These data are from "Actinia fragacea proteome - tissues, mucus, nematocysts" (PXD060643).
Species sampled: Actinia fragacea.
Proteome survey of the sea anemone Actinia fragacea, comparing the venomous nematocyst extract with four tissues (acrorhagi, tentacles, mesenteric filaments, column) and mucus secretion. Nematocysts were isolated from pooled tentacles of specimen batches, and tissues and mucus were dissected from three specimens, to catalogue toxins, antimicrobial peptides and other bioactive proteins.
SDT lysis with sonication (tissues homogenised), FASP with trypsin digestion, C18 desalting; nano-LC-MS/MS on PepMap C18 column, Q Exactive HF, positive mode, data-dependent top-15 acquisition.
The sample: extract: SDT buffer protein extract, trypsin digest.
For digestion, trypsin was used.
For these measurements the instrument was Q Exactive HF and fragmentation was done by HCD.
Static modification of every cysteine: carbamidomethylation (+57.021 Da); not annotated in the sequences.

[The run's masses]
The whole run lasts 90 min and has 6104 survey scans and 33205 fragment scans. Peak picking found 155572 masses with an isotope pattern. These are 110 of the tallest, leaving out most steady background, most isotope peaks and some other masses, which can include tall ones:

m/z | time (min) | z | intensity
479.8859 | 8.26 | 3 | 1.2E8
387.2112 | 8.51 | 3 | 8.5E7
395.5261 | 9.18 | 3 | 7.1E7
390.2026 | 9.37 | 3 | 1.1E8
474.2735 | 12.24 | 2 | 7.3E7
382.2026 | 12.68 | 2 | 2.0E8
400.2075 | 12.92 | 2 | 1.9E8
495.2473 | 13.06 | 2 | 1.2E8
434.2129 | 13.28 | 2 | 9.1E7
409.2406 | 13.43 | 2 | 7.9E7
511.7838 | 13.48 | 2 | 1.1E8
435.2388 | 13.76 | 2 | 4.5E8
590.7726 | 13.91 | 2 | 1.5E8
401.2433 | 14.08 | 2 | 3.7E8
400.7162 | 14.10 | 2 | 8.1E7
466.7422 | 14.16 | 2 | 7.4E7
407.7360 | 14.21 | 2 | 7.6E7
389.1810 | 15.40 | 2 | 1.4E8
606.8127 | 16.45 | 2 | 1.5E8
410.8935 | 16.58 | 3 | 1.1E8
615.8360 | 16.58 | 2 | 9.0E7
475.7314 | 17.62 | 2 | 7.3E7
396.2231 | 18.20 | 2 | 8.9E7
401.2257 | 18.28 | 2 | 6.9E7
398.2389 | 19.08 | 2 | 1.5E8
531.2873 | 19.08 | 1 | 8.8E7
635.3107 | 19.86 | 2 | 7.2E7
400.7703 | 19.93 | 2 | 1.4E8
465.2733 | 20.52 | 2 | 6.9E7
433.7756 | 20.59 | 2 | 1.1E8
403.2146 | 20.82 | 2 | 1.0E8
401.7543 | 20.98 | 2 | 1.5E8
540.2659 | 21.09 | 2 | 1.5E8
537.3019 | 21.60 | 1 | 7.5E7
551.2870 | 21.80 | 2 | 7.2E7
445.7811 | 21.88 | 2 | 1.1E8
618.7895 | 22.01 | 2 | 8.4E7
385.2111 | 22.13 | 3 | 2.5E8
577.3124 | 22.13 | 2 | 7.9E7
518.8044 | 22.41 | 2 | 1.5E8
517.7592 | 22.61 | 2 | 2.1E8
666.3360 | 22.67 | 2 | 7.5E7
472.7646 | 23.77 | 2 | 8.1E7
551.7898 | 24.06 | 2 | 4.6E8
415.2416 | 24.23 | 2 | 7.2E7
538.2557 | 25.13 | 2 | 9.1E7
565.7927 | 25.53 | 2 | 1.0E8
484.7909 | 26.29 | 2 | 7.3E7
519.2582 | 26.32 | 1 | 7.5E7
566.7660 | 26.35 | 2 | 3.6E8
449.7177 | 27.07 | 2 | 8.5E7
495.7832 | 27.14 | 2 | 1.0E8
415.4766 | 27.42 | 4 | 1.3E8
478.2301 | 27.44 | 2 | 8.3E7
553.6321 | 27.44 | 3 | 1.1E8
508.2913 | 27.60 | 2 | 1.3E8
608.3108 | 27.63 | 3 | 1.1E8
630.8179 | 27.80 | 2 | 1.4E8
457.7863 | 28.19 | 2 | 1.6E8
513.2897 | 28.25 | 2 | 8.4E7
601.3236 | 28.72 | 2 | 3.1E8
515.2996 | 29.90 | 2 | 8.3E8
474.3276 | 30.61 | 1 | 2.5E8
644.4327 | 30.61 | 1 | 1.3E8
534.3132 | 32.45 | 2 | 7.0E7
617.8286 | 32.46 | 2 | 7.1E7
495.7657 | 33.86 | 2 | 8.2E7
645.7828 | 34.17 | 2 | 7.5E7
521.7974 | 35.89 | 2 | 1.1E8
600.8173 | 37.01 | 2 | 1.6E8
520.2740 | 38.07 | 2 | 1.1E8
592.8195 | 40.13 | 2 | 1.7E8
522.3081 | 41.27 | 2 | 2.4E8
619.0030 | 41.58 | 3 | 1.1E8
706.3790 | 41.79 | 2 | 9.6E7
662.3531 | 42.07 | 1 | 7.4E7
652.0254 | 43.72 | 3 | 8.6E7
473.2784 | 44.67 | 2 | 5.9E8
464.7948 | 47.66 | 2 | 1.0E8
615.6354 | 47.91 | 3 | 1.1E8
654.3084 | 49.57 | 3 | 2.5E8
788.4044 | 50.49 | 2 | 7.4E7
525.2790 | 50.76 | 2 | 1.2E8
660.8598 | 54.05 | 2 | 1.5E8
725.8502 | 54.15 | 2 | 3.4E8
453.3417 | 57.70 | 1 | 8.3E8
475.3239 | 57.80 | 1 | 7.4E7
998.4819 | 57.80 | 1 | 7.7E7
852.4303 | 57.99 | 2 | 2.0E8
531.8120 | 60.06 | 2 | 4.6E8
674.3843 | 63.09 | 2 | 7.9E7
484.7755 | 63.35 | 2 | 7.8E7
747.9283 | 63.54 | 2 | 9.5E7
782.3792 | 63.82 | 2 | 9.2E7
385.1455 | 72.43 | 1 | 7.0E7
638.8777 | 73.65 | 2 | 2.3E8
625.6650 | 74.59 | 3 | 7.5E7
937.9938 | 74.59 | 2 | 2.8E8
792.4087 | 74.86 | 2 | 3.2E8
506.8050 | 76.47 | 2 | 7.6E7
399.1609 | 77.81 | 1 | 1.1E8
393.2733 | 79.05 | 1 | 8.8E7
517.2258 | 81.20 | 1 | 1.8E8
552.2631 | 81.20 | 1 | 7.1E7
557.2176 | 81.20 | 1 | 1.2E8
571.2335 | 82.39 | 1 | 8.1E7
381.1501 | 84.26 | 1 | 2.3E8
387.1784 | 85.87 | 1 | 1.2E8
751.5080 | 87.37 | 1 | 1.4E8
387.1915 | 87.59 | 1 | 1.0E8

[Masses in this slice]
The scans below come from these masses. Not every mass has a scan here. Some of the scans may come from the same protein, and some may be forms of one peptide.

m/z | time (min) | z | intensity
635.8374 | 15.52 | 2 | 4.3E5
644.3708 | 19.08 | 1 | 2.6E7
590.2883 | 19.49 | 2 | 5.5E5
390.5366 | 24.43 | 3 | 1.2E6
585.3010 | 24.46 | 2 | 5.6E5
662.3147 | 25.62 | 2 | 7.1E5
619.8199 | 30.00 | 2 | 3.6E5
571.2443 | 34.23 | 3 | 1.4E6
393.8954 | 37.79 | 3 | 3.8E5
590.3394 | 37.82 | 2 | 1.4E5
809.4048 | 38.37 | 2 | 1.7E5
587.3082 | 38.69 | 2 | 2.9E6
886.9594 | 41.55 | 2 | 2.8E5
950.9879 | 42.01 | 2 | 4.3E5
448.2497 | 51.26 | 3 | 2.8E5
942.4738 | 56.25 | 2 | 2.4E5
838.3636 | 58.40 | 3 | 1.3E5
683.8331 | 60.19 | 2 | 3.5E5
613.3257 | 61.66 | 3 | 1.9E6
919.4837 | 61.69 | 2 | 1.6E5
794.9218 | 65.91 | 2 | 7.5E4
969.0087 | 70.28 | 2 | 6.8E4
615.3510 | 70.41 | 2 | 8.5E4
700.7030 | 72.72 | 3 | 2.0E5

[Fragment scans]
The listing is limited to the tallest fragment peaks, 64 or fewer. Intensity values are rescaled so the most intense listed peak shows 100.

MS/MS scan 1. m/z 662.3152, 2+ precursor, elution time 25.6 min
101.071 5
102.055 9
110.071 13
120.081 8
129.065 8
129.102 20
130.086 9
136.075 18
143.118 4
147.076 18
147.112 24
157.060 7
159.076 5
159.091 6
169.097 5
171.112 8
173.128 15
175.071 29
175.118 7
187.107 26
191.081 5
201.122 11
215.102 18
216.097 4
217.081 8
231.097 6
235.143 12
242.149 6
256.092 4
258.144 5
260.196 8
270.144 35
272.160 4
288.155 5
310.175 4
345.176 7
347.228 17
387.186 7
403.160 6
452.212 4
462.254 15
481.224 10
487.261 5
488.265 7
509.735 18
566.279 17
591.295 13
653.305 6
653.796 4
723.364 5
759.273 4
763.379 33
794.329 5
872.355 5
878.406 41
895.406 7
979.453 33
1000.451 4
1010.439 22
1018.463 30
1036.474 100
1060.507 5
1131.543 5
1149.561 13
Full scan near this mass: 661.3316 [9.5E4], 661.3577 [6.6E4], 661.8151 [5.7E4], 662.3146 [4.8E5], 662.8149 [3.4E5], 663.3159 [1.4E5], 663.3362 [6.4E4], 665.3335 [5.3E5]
Peaks accounted for: 147.112 y1 +K, 260.196 y2 +I, 347.228 y3 +S, 462.254 y4 +D, 591.295 y5 +E, 763.379 y7 +TA, 878.406 y8 +D, 979.453 y9 +T, 1036.474 y10 +G, 1149.561 y11 +L, 175.071 b2 +SS, 288.155 b3 +L, 345.176 b4 +G, 129.102 y1-H2O, 130.086 y1-NH3, 481.224 y9-H2O 2+, 1018.463 y10-H2O, 509.735 y10-H2O 2+, 1131.543 y11-H2O, 566.279 y11-H2O 2+, 157.060 b2-H2O, 270.144 b3-H2O, 147.076 a2, 653.305 precursor-H2O 2+, 653.796 precursor-NH3 2+, 143.118 internal LG-CO, 159.076 internal GT, 171.112 internal LG, 173.128 internal SL-CO, 201.122 internal SL, 217.081 internal TD, 258.144 internal SLG, 272.160 internal LGT, 387.186 internal LGTD, 102.055 E immonium
Assignment: SSLGTDTAEDSIK, 0.99
Protein: Prefoldin subunit 3 (LOC116286305, A0A6P8H7D5, Actinia tenebrosa)

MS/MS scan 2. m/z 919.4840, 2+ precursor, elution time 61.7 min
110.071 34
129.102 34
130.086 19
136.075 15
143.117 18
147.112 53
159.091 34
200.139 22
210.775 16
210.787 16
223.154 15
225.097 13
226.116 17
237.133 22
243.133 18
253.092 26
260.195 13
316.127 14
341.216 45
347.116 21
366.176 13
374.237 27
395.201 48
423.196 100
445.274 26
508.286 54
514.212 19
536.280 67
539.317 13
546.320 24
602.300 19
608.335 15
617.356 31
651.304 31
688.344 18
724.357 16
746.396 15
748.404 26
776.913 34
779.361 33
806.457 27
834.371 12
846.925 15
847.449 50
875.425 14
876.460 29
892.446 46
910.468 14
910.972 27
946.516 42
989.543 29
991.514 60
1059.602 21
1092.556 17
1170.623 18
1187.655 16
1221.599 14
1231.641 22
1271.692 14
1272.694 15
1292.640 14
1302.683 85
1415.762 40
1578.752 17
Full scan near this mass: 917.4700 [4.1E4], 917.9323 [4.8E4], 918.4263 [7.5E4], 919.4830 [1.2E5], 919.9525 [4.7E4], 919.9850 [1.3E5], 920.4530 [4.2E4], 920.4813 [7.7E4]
Peaks accounted for: 147.112 y1 +K, 260.195 y2 +I, 374.237 y3 +N, 445.274 y4 +A, 546.320 y5 +T, 617.356 y6 +A, 746.396 y7 +E, 847.449 y8 +T, 946.516 y9 +V, 1059.602 y10 +L, 1187.655 y11 +Q, 1302.683 y12 +D, 1415.762 y13 +I, 776.913 y14 2+ +H, 423.196 b4, 536.280 b5 +I, 651.304 b6 +D, 779.361 b7 +Q, 892.446 b8 +L, 991.514 b9 +V, 1092.556 b10 +T, 1221.599 b11 +E, 1292.640 b12 +A, 1578.752 b15 +TAN, 129.102 y1-H2O, 130.086 y1-NH3, 1170.623 y11-NH3, 875.425 b8-NH3, 602.300 b11-H2O 2+, 688.344 b13-H2O 2+, 724.357 b14-NH3 2+, 143.117 a2, 395.201 a4, 508.286 a5, 910.468 precursor-H2O 2+, 910.972 precursor-NH3 2+, 225.097 internal DH-CO, 253.092 internal DH, 341.216 internal QLV, 366.176 internal IDH, 110.071 H immonium
Assignment: GIDHIDQLVTEATANIK, 0.99
Protein: Protein-L-isoaspartate O-methyltransferase (LOC116293416, A0A6P8HNT2, Actinia tenebrosa)

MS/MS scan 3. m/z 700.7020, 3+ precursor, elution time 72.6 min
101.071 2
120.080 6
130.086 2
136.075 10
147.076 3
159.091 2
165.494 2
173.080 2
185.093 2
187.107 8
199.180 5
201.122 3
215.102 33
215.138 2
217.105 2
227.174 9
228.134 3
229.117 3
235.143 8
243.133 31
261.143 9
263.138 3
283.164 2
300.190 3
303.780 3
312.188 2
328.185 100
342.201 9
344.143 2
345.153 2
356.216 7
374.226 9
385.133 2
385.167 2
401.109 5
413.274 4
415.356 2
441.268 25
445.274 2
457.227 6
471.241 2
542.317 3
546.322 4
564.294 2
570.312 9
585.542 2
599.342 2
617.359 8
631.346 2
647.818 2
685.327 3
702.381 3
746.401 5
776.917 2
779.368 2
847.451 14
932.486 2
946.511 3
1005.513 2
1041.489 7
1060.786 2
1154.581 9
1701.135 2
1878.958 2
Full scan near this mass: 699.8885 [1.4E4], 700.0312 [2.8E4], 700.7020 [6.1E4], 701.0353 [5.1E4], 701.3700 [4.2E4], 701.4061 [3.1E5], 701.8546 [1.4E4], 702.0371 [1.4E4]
Relative to scan 2, this peptide measures about 262.13 Da heavier. Recurring here: that scan's y4, y5, y6, y7, y8, y9 and y14 2+. Shifted by that mass: scan 2's b4 to 685.327 (b6 here), b7 to 1041.489 (b9 here), b8 to 1154.581 (b10 here).
Peaks accounted for: 445.274 y4, 546.322 y5 +T, 617.359 y6 +A, 746.401 y7 +E, 847.451 y8 +T, 946.511 y9 +V, 776.917 y14 2+, 263.138 b2 +VY, 685.327 b6, 457.227 b8 2+ +ID, 1041.489 b9 +Q, 1154.581 b10 +L, 130.086 y1-NH3, 599.342 y6-H2O, 235.143 a2, 101.071 Q immonium, 136.075 Y immonium
Assignment: VYGIDHIDQLVTEATANIK, 0.99
Protein: Protein-L-isoaspartate O-methyltransferase (LOC116293416, A0A6P8HNT2, Actinia tenebrosa)

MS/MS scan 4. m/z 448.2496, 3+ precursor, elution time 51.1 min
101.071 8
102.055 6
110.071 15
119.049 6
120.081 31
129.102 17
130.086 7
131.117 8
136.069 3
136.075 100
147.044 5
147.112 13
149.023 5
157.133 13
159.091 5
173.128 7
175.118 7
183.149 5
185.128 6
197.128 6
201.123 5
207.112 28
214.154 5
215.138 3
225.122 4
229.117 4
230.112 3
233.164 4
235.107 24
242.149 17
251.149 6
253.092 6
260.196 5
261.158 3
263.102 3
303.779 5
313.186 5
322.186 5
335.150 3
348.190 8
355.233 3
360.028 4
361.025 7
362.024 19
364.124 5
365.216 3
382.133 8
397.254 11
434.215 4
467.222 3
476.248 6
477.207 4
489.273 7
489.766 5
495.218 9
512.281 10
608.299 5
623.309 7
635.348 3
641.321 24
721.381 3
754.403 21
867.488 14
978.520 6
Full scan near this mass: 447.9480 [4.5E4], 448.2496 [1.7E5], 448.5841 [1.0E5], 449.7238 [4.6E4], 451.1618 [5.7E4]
Peaks accounted for: 147.112 y1 +K, 260.196 y2 +L, 397.254 y3 +H, 512.281 y4 +D, 641.321 y5 +E, 754.403 y6 +L, 867.488 y7 +I, 235.107 b2 +YA, 348.190 b3 +L, 476.248 b4 +Q, 129.102 y1-H2O, 130.086 y1-NH3, 623.309 y5-H2O, 978.520 y8-NH3, 489.273 y8-H2O 2+, 489.766 y8-NH3 2+, 207.112 a2, 157.133 internal AL-CO, 185.128 internal AL, 214.154 internal LQ-CO, 242.149 internal LQ, 251.149 internal HL, 253.092 internal DH, 313.186 internal ALQ, 355.233 internal LQI, 364.124 internal EDH-H2O, 382.133 internal EDH, 495.218 internal LEDH, 101.071 Q immonium, 102.055 E immonium, 110.071 H immonium, 136.075 Y immonium
Assignment: YALQILEDHLK, 0.99
Protein: Protein-L-isoaspartate O-methyltransferase (LOC116293416, A0A6P8HNT2, Actinia tenebrosa)

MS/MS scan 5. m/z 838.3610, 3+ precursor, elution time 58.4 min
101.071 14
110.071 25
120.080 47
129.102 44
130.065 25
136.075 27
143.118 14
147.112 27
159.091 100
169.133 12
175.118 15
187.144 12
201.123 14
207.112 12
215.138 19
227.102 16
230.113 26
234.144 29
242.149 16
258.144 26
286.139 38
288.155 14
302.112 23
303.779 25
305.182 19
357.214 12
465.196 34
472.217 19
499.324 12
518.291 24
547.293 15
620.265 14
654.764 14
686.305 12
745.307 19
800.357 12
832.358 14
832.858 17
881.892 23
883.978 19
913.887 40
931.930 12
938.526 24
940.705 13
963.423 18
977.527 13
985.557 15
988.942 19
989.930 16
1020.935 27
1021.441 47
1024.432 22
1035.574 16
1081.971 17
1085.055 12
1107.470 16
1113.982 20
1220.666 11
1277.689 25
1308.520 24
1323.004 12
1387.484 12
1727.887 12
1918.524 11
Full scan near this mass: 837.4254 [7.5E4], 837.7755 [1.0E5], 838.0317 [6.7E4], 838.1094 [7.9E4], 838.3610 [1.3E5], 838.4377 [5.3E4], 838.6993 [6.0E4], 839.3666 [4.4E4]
Peaks accounted for: 147.112 y1 +K, 234.144 y2 +S, 305.182 y3 +A, 1024.432 y10, 1308.520 y12 +HM[Oxidation], 654.764 y12 2+, 832.358 y15 2+ +NQI, 913.887 y16 2+ +Y, 1020.935 y18 2+ +DV, 1113.982 y19 2+ +W, 286.139 b3 +DGL, 472.217 b4 +W, 686.305 b6 +DV, 963.423 b8 +YN, 129.102 y1-H2O, 288.155 y3-NH3, 1107.470 y11-CH4SO, 800.357 y15-CH4SO 2+, 881.892 y16-CH4SO 2+, 988.942 y18-CH4SO 2+, 1081.971 y19-CH4SO 2+, 258.144 a3, 101.071 Q immonium, 110.071 H immonium, 136.075 Y immonium, 159.091 W immonium, 832.858 y15 2+ isotope, 1021.441 y18 2+ isotope
Assignment: DGLWDVYNQIHM[Oxidation]GSCAENTASK at M+1, 0.90
Protein: acetyl-CoA C-acetyltransferase (LOC116304251, A0A6P8IS66, Actinia tenebrosa)

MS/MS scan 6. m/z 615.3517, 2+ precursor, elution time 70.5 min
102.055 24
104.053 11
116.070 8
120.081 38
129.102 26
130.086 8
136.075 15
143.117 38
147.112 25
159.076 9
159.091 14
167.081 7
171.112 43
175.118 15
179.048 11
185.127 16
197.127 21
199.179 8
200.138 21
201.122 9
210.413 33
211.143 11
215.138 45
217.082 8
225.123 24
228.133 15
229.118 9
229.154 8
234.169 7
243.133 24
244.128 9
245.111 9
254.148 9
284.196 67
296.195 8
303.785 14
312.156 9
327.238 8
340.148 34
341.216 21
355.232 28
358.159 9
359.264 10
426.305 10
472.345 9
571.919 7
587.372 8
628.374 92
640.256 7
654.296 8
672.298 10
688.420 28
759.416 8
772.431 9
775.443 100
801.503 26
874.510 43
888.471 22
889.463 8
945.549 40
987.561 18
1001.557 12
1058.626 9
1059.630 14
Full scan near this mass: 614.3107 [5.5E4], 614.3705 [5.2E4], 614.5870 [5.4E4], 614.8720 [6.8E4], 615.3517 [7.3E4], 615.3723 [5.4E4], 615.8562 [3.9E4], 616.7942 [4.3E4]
Peaks accounted for: 147.112 y1 +K, 359.264 y3 +LV, 472.345 y4 +L, 587.372 y5 +D, 688.420 y6 +T, 801.503 y7 +L, 987.561 y9 +DA, 243.133 b2 +EL, 358.159 b3 +D, 129.102 y1-H2O, 130.086 y1-NH3, 229.154 y2-NH3, 225.123 b2-H2O, 340.148 b3-H2O, 102.055 a1, 215.138 a2
Assignment: ELDALTDLLVK, 0.99
Protein: Zyxin (LOC116286839, A0A6P8H1K7, Actinia tenebrosa)

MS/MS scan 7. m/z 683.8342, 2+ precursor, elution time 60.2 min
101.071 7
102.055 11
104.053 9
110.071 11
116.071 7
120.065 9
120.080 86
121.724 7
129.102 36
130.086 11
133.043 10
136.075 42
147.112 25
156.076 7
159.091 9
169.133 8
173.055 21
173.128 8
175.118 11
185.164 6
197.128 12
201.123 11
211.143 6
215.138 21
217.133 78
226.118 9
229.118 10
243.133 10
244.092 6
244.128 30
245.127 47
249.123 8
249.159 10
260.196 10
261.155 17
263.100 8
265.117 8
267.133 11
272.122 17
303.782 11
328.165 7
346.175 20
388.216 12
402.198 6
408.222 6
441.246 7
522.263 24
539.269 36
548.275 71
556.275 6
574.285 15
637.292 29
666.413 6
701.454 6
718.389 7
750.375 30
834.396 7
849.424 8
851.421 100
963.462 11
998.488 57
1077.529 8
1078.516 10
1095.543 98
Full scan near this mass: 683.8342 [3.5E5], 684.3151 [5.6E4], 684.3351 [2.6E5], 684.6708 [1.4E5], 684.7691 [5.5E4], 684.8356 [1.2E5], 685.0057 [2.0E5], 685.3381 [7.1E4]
Peaks accounted for: 147.112 y1 +K, 261.155 y2 +N, 408.222 y3 +F, 522.263 y4 +N, 637.292 y5 +D, 750.375 y6 +L, 851.421 y7 +T, 998.488 y8 +F, 1095.543 y9 +P, 548.275 y9 2+, 173.055 b2 +DG, 272.122 b3 +V, 129.102 y1-H2O, 130.086 y1-NH3, 834.396 y7-NH3, 1077.529 y9-H2O, 1078.516 y9-NH3, 539.269 y9-H2O 2+, 244.128 a3, 169.133 internal VP-CO, 197.128 internal VP, 201.123 internal LD-CO, 215.138 internal TL, 217.133 internal PF-CO, 229.118 internal LD, 245.127 internal PF, 249.123 internal FT, 328.165 internal PFT-H2O, 346.175 internal PFT, 574.285 internal PFTLD, 120.080 F immonium
Assignment: DGVPFTLDNFNK, 0.99
Protein: Zyxin (LOC116286839, A0A6P8H1K7, Actinia tenebrosa)

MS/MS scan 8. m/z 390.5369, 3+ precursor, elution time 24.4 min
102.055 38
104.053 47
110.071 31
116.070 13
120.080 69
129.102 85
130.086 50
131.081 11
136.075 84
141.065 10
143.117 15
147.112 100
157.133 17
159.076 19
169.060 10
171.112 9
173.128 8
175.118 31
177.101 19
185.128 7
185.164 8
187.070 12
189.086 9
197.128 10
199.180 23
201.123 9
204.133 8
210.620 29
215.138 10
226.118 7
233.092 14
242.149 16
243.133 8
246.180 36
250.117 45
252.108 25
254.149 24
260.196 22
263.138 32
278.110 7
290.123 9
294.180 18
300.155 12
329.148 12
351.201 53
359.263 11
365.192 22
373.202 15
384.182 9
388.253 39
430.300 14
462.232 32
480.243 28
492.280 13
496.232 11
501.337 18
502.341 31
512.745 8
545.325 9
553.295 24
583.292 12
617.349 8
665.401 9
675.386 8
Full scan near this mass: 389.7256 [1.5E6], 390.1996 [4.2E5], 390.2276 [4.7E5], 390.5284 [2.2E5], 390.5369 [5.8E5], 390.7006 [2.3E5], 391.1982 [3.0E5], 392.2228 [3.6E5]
Peaks accounted for: 147.112 y1 +K, 246.180 y2 +V, 359.263 y3 +I, 430.300 y4 +A, 545.325 y5 +D, 252.108 b3 +GGH, 365.192 b4 +L, 496.232 b5 +M, 129.102 y1-H2O, 130.086 y1-NH3, 300.155 internal DAI, 102.055 E immonium, 104.053 M immonium, 110.071 H immonium
Assignment: GGHLMEDAIVK, 0.99
Protein: acetyl-CoA C-acetyltransferase (LOC116304251, A0A6P8IS66, Actinia tenebrosa)

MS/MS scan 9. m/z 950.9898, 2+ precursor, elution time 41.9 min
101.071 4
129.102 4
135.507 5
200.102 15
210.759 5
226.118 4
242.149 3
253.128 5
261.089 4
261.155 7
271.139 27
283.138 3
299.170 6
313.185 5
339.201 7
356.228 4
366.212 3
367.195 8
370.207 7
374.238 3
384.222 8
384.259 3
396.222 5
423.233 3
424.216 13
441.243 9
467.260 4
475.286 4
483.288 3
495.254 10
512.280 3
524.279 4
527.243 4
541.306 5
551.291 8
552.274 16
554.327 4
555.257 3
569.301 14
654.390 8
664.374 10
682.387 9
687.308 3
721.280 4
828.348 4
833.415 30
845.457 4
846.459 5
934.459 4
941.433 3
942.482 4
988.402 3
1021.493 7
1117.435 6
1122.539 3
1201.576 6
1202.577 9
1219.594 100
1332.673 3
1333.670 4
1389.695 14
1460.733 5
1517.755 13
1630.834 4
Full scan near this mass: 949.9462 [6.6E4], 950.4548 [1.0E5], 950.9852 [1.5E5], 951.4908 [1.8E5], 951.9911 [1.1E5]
Peaks accounted for: 261.155 y2 +NK, 374.238 y3 +I, 475.286 y4 +T, 833.415 y7 +PCT, 934.459 y8 +T, 1021.493 y9 +S, 1122.539 y10 +T, 1219.594 y11 +P, 1332.673 y12 +I, 1389.695 y13 +G, 1460.733 y14 +A, 1517.755 y15 +G, 1630.834 y16 +L, 200.102 b2 +QA, 271.139 b3 +A, 384.222 b4 +L, 441.243 b5 +G, 512.280 b6 +A, 569.301 b7 +G, 682.387 b8 +I, 129.102 y1-H2O, 356.228 y3-H2O, 1201.576 y11-H2O, 1202.577 y11-NH3, 253.128 b3-H2O, 366.212 b4-H2O, 367.195 b4-NH3, 423.233 b5-H2O, 424.216 b5-NH3, 495.254 b6-NH3, 551.291 b7-H2O, 552.274 b7-NH3, 664.374 b8-H2O, 101.071 a1, 541.306 a7, 654.390 a8, 942.482 precursor-NH3 2+, 242.149 internal ALG, 299.170 internal LGAG, 313.185 internal AALG, 339.201 internal AGIP, 687.308 internal PCTTIN, 1333.670 y12 isotope
Assignment: QAALGAGIPTSTPCTTINK, 0.99
Protein: acetyl-CoA C-acetyltransferase (LOC116304251, A0A6P8IS66, Actinia tenebrosa)

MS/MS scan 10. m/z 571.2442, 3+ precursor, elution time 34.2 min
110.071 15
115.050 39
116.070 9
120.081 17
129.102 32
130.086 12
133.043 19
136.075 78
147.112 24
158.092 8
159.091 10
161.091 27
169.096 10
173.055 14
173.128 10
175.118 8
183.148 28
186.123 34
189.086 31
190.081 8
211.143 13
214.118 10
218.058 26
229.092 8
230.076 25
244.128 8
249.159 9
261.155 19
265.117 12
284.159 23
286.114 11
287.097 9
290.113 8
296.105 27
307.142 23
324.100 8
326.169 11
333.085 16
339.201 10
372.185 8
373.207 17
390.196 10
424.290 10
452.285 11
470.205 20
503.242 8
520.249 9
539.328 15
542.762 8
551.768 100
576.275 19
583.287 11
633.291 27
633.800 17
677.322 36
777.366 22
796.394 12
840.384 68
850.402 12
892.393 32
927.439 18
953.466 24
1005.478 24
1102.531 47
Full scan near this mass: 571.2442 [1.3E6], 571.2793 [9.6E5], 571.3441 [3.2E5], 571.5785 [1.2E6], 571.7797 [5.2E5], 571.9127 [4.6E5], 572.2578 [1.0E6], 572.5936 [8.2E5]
Peaks accounted for: 147.112 y1 +K, 307.142 y2 +C, 470.205 y3 +Y, 583.287 y4 +L, 777.366 y6 +GH, 892.393 y7 +D, 1005.478 y8 +L, 503.242 y8 2+, 1102.531 y9 +P, 551.768 y9 2+, 115.050 b2 +GG, 230.076 b3 +D, 287.097 b4 +G, 129.102 y1-H2O, 130.086 y1-NH3, 290.113 y2-NH3, 542.762 y9-H2O 2+, 173.055 internal GD, 183.148 internal PL-CO, 211.143 internal PL, 218.058 internal GC, 296.105 internal CY-CO, 324.100 internal CY, 326.169 internal PLD, 333.085 internal DGC, 520.249 internal PLDGH, 110.071 H immonium, 133.043 C(cam) immonium, 136.075 Y immonium
Assignment: GGDGCYPLDGHLYCK, 0.99
Protein: Zyxin (LOC116286839, A0A6P8H1K7, Actinia tenebrosa)

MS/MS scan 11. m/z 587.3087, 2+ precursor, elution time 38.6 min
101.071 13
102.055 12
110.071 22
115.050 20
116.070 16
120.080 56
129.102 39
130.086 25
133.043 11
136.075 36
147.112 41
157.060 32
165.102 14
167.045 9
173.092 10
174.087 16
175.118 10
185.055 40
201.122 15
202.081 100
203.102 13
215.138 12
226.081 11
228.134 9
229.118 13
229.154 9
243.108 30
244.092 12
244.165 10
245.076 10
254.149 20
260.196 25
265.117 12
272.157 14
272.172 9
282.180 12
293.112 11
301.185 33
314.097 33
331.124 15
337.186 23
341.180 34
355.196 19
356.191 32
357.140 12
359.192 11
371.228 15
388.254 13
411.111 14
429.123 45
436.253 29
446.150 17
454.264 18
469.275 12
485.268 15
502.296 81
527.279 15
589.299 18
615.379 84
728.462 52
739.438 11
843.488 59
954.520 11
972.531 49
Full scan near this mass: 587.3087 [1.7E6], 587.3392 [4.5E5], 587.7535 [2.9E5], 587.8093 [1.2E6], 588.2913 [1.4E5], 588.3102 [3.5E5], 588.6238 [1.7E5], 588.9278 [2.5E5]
Peaks accounted for: 147.112 y1 +K, 260.196 y2 +L, 388.254 y3 +Q, 502.296 y4 +N, 615.379 y5 +I, 728.462 y6 +L, 843.488 y7 +D, 972.531 y8 +E, 202.081 b2 +SN, 331.124 b3 +E, 446.150 b4 +D, 129.102 y1-H2O, 130.086 y1-NH3, 371.228 y3-NH3, 485.268 y4-NH3, 954.520 y8-H2O, 185.055 b2-NH3, 314.097 b3-NH3, 429.123 b4-NH3, 174.087 a2, 201.122 internal DL-CO, 226.081 internal NE-H2O, 228.134 internal IN, 229.118 internal DL, 243.108 internal NQ, 244.092 internal NE, 245.076 internal ED, 356.191 internal INQ, 469.275 internal LINQ, 101.071 Q immonium, 102.055 E immonium
Assignment: SNEDLINQLK, 0.99
Protein: Protein-L-isoaspartate O-methyltransferase (LOC116293416, A0A6P8HNT2, Actinia tenebrosa)

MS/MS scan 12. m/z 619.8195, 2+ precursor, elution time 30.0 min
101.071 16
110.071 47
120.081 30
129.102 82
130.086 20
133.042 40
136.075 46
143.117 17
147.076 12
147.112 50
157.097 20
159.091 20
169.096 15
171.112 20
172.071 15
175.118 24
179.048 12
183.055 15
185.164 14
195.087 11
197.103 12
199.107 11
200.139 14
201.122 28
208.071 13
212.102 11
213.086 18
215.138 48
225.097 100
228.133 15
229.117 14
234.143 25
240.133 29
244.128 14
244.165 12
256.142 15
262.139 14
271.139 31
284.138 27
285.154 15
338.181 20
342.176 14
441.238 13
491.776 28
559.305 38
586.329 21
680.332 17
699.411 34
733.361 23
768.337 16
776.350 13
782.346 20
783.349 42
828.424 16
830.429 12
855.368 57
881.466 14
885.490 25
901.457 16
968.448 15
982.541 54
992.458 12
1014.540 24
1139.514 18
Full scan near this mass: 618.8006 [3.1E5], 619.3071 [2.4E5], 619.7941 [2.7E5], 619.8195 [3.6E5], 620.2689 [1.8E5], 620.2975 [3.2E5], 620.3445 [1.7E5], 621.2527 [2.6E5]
Peaks accounted for: 147.112 y1 +K, 234.143 y2 +S, 559.305 y5 +PDL, 901.457 y8 +DNL, 1014.540 y9 +L, 225.097 b2 +SH, 338.181 b3 +L, 680.332 b6 +DNL, 129.102 y1-H2O, 130.086 y1-NH3, 197.103 a2, 110.071 H immonium
Assignment: SHLDNLPDLSK, 0.99
Protein: Regulation of nuclear pre-mRNA domain-containing protein 1B-like (LOC116304736, A0A6P8ITN0, Actinia tenebrosa)

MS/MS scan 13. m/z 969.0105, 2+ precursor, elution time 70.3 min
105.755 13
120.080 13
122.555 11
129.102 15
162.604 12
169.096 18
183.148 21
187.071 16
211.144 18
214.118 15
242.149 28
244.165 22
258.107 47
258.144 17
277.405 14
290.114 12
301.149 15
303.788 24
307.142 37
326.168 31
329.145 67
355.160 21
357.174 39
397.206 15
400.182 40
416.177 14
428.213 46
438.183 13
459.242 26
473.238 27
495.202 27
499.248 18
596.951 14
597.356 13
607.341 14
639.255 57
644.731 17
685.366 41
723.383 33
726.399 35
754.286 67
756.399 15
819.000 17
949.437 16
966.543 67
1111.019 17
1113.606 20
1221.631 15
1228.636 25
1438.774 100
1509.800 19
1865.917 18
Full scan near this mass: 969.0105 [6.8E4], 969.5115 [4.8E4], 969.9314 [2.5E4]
Peaks accounted for: 244.165 y2 +PK, 685.366 y7, 756.399 y8 +A, 966.543 y10 +PI, 1113.606 y11 +F, 1228.636 y12 +D, 1438.774 y14 +PI, 1509.800 y15 +A, 187.071 b2 +AD, 258.107 b3 +A, 329.145 b4 +A, 428.213 b5 +V, 499.248 b6 +A, 129.102 y1-H2O, 301.149 a4, 214.118 internal AAA, 242.149 internal AAV, 326.168 internal PID, 357.174 internal DAAV, 397.206 internal APID, 473.238 internal PIDF, 120.080 F immonium
Assignment: ADAAVAPIDFPIAPAAAMPK, 0.99
Protein: acetyl-CoA C-acetyltransferase (LOC116304251, A0A6P8IS66, Actinia tenebrosa)

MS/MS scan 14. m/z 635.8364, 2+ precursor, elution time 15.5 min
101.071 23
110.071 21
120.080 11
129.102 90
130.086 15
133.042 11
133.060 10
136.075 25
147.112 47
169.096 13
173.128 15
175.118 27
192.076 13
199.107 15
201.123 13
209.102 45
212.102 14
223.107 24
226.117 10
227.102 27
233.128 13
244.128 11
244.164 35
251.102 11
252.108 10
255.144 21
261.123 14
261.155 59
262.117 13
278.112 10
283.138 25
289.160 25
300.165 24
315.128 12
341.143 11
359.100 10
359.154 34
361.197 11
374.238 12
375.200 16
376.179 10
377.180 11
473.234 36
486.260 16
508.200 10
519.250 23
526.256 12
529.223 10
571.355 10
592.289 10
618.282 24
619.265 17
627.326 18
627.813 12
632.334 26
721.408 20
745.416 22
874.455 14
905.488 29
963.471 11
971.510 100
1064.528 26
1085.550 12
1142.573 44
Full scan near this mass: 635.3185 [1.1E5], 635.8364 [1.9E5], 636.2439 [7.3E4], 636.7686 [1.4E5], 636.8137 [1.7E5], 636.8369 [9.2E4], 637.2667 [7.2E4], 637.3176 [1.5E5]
Peaks accounted for: 175.118 y1 +R, 289.160 y2 +N, 519.250 y4 +TE, 632.334 y5 +L, 745.416 y6 +L, 874.455 y7 +E, 971.510 y8 +P, 486.260 y8 2+, 1085.550 y9 +N, 1142.573 y10 +G, 300.165 b3 +KGN, 526.256 b5 +PE, 169.096 b2-NH3, 283.138 b3-NH3, 627.326 precursor-NH3 2+, 341.143 internal NPE
Assignment: KGNPELLTENR, 0.90
Protein: Protein-L-isoaspartate O-methyltransferase (LOC116293416, A0A6P8HNT2, Actinia tenebrosa)

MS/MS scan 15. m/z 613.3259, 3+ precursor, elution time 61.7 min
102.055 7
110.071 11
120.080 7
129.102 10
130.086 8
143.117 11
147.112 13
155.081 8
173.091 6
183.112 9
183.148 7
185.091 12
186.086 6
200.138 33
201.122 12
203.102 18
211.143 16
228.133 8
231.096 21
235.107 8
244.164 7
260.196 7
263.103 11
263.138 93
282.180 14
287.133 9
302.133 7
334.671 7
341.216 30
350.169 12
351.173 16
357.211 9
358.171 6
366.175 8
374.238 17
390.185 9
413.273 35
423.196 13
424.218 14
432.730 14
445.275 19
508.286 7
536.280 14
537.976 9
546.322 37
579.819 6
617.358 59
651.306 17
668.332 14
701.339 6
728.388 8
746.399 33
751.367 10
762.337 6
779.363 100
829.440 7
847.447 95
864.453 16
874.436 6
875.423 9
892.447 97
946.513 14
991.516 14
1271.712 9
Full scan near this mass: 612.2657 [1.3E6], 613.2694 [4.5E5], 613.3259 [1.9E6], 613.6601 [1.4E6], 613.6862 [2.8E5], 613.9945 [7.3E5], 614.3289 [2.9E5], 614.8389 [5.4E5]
The same neutral mass as scan 2, at another charge and at about the same time. Shared peaks include that scan's y2, y3, y4, y5, y6, y7, y8 and y9.
Peaks accounted for: 147.112 y1 +K, 260.196 y2 +I, 374.238 y3 +N, 445.275 y4 +A, 546.322 y5 +T, 617.358 y6 +A, 746.399 y7 +E, 847.447 y8 +T, 946.513 y9 +V, 423.196 b4, 536.280 b5 +I, 651.306 b6 +D, 779.363 b7 +Q, 390.185 b7 2+, 892.447 b8 +L, 991.516 b9 +V, 129.102 y1-H2O, 130.086 y1-NH3, 357.211 y3-NH3, 728.388 y7-H2O, 829.440 y8-H2O, 762.337 b7-NH3, 874.436 b8-H2O, 875.423 b8-NH3, 143.117 a2, 508.286 a5, 751.367 a7, 864.453 a8, 155.081 internal AT-H2O, 173.091 internal AT, 183.112 internal VT-H2O, 186.086 internal AN, 200.138 internal NI-CO, 201.122 internal VT, 203.102 internal TE-CO, 228.133 internal NI, 231.096 internal TE, 287.133 internal TAN, 302.133 internal TEA, 341.216 internal QLV, 358.171 internal ATAN, 366.175 internal IDH, 102.055 E immonium, 110.071 H immonium
Assignment: GIDHIDQLVTEATANIK, 0.99
Protein: Protein-L-isoaspartate O-methyltransferase (LOC116293416, A0A6P8HNT2, Actinia tenebrosa)

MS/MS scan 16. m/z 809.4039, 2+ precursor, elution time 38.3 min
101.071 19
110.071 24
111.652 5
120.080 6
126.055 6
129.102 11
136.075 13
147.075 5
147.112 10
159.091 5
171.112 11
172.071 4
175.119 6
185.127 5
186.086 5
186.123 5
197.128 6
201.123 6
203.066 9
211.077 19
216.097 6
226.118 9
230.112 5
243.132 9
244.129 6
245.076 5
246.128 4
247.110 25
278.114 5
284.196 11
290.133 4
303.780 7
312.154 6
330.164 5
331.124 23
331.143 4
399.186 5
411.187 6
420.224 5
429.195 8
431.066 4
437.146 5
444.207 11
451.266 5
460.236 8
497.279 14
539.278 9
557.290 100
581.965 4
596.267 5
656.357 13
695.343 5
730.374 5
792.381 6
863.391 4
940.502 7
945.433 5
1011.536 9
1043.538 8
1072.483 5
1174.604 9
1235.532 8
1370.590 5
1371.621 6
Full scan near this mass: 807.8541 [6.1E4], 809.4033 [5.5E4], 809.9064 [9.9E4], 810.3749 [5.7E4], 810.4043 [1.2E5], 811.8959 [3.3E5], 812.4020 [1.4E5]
Peaks accounted for: 147.112 y1 +K, 460.236 y4 +PSE, 557.290 y5 +P, 656.357 y6 +V, 940.502 y9 +NAV, 1011.536 y10 +A, 1174.604 y11 +Y, 203.066 b2 +SD, 331.124 b3 +Q, 444.207 b4 +L, 863.391 b8, 129.102 y1-H2O, 539.278 y5-H2O, 945.433 b9-NH3, 171.112 internal AV, 186.086 internal AN, 197.128 internal VP, 411.187 internal PPSE, 101.071 Q immonium, 136.075 Y immonium
Assignment: SDQLYANAVVPPSEK, 0.99
Protein: Prefoldin subunit 3 (LOC116286305, A0A6P8H7D5, Actinia tenebrosa)

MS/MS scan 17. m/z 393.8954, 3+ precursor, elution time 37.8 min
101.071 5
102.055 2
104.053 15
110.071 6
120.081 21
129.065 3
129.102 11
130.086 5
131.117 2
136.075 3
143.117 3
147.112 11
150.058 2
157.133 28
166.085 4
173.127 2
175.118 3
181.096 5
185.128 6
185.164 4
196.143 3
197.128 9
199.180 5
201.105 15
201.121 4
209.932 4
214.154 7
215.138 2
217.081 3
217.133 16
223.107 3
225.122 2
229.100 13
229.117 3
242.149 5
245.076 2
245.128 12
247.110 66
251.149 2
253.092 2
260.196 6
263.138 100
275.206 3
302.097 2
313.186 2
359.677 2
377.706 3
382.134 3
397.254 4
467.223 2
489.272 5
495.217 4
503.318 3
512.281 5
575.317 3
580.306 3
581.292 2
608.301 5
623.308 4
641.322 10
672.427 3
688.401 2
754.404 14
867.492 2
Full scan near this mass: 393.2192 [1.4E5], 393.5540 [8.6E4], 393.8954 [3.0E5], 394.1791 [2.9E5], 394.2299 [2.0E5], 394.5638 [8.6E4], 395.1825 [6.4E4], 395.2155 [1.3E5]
Relative to scan 4, the neutral mass is about 163.06 Da lighter. The peaks in common include scan 4's y1, y2, y3, y4, y5, y6 and y7. Shifted by that mass: scan 4's b3 to 185.128 (b2 here), b4 to 313.186 (b3 here).
Peaks accounted for: 147.112 y1 +K, 260.196 y2 +L, 397.254 y3 +H, 512.281 y4 +D, 641.322 y5 +E, 754.404 y6 +L, 377.706 y6 2+, 867.492 y7 +I, 185.128 b2 +AL, 313.186 b3 +Q, 129.102 y1-H2O, 130.086 y1-NH3, 623.308 y5-H2O, 489.272 y8-H2O 2+, 157.133 a2, 382.134 internal EDH, 495.217 internal LEDH, 101.071 Q immonium, 102.055 E immonium, 110.071 H immonium
Assignment: ALQILEDHLK, 0.99
Protein: Protein-L-isoaspartate O-methyltransferase (LOC116293416, A0A6P8HNT2, Actinia tenebrosa)

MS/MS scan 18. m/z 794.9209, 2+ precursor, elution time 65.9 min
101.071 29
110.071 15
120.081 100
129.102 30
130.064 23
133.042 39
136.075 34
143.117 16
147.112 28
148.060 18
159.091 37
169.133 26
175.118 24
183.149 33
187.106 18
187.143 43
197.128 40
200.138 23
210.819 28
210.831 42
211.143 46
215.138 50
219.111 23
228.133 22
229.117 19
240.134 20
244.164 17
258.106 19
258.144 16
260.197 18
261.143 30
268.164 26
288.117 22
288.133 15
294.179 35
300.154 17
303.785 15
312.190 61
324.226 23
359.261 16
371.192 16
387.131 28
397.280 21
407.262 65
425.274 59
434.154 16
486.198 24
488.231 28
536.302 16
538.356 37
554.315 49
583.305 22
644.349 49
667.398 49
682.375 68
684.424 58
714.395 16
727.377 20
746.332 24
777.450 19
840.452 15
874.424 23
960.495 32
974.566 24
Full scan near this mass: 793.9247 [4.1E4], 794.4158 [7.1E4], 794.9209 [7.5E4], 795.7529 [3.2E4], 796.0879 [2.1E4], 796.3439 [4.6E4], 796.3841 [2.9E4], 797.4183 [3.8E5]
Peaks accounted for: no assignments
Assignment: unassigned

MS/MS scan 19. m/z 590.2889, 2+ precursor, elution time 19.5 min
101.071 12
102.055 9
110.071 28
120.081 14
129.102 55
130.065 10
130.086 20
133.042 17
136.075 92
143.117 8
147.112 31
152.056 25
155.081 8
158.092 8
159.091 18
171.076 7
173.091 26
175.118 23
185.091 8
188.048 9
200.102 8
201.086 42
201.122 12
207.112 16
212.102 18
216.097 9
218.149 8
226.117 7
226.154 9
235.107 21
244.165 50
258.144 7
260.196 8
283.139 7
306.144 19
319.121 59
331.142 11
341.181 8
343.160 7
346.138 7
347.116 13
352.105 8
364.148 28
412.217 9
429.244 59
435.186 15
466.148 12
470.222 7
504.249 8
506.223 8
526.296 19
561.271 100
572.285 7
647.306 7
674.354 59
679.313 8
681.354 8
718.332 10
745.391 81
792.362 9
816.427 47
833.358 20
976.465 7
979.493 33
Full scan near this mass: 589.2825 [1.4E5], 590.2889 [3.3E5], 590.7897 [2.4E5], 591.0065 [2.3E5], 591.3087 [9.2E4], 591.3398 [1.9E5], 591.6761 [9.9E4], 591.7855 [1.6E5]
Peaks accounted for: 175.118 y1 +R, 504.249 y5, 561.271 y6 +G, 674.354 y7 +I, 745.391 y8 +A, 816.427 y9 +A, 979.493 y10 +Y, 201.086 b2 +AE, 364.148 b3 +Y, 435.186 b4 +A, 506.223 b5 +A, 158.092 y1-NH3, 346.138 b3-H2O, 173.091 a2, 207.112 internal YA-CO, 216.097 internal SGA, 235.107 internal YA, 306.144 internal YAA, 102.055 E immonium, 136.075 Y immonium
Assignment: AEYAAIGNSGAR, 0.99
Protein: RNA-binding protein Musashi homolog 2-like (LOC116307714, A0A6P8JAN2, Actinia tenebrosa)

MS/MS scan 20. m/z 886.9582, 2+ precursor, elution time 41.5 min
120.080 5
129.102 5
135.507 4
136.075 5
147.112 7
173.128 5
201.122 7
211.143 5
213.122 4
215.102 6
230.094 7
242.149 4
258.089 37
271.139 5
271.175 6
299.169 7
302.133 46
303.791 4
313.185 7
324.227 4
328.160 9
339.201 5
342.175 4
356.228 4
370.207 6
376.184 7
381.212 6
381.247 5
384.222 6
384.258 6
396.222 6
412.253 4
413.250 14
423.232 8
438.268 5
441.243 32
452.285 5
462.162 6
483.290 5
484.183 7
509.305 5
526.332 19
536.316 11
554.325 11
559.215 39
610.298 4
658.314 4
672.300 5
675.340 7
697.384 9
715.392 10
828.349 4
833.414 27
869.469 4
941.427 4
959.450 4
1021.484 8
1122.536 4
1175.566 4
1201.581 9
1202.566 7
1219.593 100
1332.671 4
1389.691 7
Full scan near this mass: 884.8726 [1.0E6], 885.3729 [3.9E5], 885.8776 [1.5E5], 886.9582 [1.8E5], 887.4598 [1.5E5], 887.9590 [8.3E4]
Compared with scan 9, this peptide measures about 128.06 Da lighter. Recurring here: scan 9's y7, y9, y10, y11, y12 and y13. Moved by the same mass: scan 9's b5 to 313.185 (b4 here), b6 to 384.222 (b5 here), b7 to 441.243 (b6 here), b8 to 554.325 (b7 here).
Peaks accounted for: 147.112 y1 +K, 833.414 y7, 1021.484 y9 +ST, 1122.536 y10 +T, 1219.593 y11 +P, 610.298 y11 2+, 1332.671 y12 +I, 1389.691 y13 +G, 313.185 b4, 384.222 b5 +A, 441.243 b6 +G, 554.325 b7 +I, 129.102 y1-H2O, 356.228 y3-H2O, 1201.581 y11-H2O, 1202.566 y11-NH3, 423.232 b6-H2O, 536.316 b7-H2O, 413.250 a6, 526.332 a7, 242.149 internal ALG, 299.169 internal LGAG, 339.201 internal AGIP
Assignment: AALGAGIPTSTPCTTINK, 0.90
Protein: acetyl-CoA C-acetyltransferase (LOC116304251, A0A6P8IS66, Actinia tenebrosa)

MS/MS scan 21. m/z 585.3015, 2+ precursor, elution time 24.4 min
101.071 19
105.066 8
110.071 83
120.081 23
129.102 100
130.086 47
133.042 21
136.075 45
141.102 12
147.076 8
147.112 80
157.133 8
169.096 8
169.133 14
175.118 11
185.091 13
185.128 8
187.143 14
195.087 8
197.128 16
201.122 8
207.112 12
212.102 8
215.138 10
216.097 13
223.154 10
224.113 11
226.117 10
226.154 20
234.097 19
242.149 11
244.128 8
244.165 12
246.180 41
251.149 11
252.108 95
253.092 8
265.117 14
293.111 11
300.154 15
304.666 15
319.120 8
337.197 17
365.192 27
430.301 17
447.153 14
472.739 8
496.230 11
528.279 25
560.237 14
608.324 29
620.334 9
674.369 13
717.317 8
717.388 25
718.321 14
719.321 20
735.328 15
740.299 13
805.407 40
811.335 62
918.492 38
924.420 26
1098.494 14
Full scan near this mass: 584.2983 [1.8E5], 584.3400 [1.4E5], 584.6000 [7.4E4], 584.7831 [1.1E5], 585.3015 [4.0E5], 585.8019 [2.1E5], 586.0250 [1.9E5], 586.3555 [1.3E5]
Same neutral mass as scan 8, at another charge and at about the same time. Shared peaks include that scan's b3, b4, b5, y1, y2 and y4.
Peaks accounted for: 147.112 y1 +K, 246.180 y2 +V, 430.301 y4 +AI, 674.369 y6 +ED, 805.407 y7 +M, 918.492 y8 +L, 528.279 y9 2+ +H, 252.108 b3 +GGH, 365.192 b4 +L, 496.230 b5 +M, 740.299 b7 +ED, 811.335 b8 +A, 924.420 b9 +I, 129.102 y1-H2O, 130.086 y1-NH3, 234.097 b3-H2O, 224.113 a3, 337.197 a4, 157.133 internal AI-CO, 185.128 internal AI, 195.087 internal GH, 223.154 internal HL-CO, 251.149 internal HL, 300.154 internal DAI, 447.153 internal MEDA, 110.071 H immonium
Assignment: GGHLMEDAIVK, 0.99
Protein: acetyl-CoA C-acetyltransferase (LOC116304251, A0A6P8IS66, Actinia tenebrosa)

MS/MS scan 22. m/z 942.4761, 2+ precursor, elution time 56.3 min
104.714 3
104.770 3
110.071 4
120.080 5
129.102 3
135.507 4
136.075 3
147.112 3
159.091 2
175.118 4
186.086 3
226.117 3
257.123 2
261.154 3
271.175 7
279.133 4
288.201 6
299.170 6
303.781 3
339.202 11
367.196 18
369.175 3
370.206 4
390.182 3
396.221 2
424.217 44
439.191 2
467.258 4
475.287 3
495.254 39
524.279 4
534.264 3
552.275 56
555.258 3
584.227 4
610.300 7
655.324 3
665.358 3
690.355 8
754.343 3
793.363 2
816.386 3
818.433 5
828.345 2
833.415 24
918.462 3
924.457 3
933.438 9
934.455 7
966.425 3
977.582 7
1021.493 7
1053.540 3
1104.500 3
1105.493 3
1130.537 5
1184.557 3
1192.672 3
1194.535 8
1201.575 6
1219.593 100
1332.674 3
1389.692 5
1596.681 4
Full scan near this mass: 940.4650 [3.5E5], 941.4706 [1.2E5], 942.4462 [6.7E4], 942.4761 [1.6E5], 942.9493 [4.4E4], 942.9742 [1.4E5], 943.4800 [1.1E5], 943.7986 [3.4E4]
Relative to scan 9, this peptide measures about 17.03 Da lighter. Shared peaks include that scan's y2, y4, y7, y8, y9, y11, y12 and y13. Moved by the same mass: scan 9's b4 to 367.196, b5 to 424.217, b6 to 495.254, b7 to 552.275, b8 to 665.358.
Peaks accounted for: 147.112 y1 +K, 261.154 y2 +N, 475.287 y4 +TI, 833.415 y7 +PCT, 934.455 y8 +T, 1021.493 y9 +S, 1219.593 y11 +PT, 610.300 y11 2+, 1332.674 y12 +I, 1389.692 y13 +G, 367.196 b4, 424.217 b5 +G, 495.254 b6 +A, 552.275 b7 +G, 665.358 b8 +I, 129.102 y1-H2O, 816.386 y7-NH3, 1201.575 y11-H2O, 534.264 b7-H2O, 226.117 a3, 339.202 a4, 396.221 a5, 467.258 a6, 524.279 a7, 186.086 internal GAG, 299.170 internal LGAG
Assignment: [Gln->pyro-Glu]-QAALGAGIPTSTPCTTINK, 0.99
Protein: acetyl-CoA C-acetyltransferase (LOC116304251, A0A6P8IS66, Actinia tenebrosa)

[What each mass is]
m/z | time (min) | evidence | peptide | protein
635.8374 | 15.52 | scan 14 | KGNPELLTENR | Protein-L-isoaspartate O-methyltransferase (A0A6P8HNT2)
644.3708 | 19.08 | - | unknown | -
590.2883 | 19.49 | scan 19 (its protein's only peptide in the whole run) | AEYAAIGNSGAR | RNA-binding protein Musashi homolog 2-like (A0A6P8JAN2) (rests on one peptide)
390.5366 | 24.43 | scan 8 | GGHLMEDAIVK | acetyl-CoA C-acetyltransferase (A0A6P8IS66)
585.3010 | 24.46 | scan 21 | GGHLMEDAIVK | acetyl-CoA C-acetyltransferase (A0A6P8IS66)
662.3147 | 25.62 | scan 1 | SSLGTDTAEDSIK | Prefoldin subunit 3 (A0A6P8H7D5)
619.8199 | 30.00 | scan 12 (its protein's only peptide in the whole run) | SHLDNLPDLSK | Regulation of nuclear pre-mRNA domain-containing protein 1B-like (A0A6P8ITN0) (rests on one peptide)
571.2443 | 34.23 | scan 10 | GGDGCYPLDGHLYCK | Zyxin (A0A6P8H1K7)
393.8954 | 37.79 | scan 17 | ALQILEDHLK | Protein-L-isoaspartate O-methyltransferase (A0A6P8HNT2)
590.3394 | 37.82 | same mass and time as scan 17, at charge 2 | ALQILEDHLK | Protein-L-isoaspartate O-methyltransferase (A0A6P8HNT2)
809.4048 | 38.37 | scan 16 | SDQLYANAVVPPSEK | Prefoldin subunit 3 (A0A6P8H7D5)
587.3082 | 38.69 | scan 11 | SNEDLINQLK | Protein-L-isoaspartate O-methyltransferase (A0A6P8HNT2)
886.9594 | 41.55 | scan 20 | AALGAGIPTSTPCTTINK | acetyl-CoA C-acetyltransferase (A0A6P8IS66)
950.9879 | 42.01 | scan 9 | QAALGAGIPTSTPCTTINK | acetyl-CoA C-acetyltransferase (A0A6P8IS66)
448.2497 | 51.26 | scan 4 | YALQILEDHLK | Protein-L-isoaspartate O-methyltransferase (A0A6P8HNT2)
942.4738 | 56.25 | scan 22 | [Gln->pyro-Glu]-QAALGAGIPTSTPCTTINK | acetyl-CoA C-acetyltransferase (A0A6P8IS66)
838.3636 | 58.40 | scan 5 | DGLWDVYNQIHM[Oxidation]GSCAENTASK at M+1 | acetyl-CoA C-acetyltransferase (A0A6P8IS66)
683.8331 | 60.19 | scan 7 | DGVPFTLDNFNK | Zyxin (A0A6P8H1K7)
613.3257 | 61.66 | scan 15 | GIDHIDQLVTEATANIK | Protein-L-isoaspartate O-methyltransferase (A0A6P8HNT2)
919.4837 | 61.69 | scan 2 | GIDHIDQLVTEATANIK | Protein-L-isoaspartate O-methyltransferase (A0A6P8HNT2)
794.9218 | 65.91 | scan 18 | unknown | -
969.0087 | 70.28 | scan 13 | ADAAVAPIDFPIAPAAAMPK | acetyl-CoA C-acetyltransferase (A0A6P8IS66)
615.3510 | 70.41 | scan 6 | ELDALTDLLVK | Zyxin (A0A6P8H1K7)
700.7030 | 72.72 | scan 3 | VYGIDHIDQLVTEATANIK | Protein-L-isoaspartate O-methyltransferase (A0A6P8HNT2)

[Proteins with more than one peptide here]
- Scans 1 and 16: 2 peptides of Prefoldin subunit 3 (LOC116286305, A0A6P8H7D5, Actinia tenebrosa). These scans cover residues 48-60 and 115-129 of its 201 residues.
- Scans 2, 3, 4, 11, 14, 15 and 17: 6 peptides of Protein-L-isoaspartate O-methyltransferase (LOC116293416, A0A6P8HNT2, Actinia tenebrosa). These scans cover residues 26-35, 84-94 and 123-152 of its 246 residues.
- Scans 5, 8, 9, 13, 20, 21 and 22: 5 peptides of acetyl-CoA C-acetyltransferase (LOC116304251, A0A6P8IS66, Actinia tenebrosa). These scans cover residues 99-117, 164-196 and 310-329 of its 421 residues.
- Scans 6, 7 and 10: 3 peptides of Zyxin (LOC116286839, A0A6P8H1K7, Actinia tenebrosa). These scans cover residues 77-87, 195-206 and 266-280 of its 305 residues.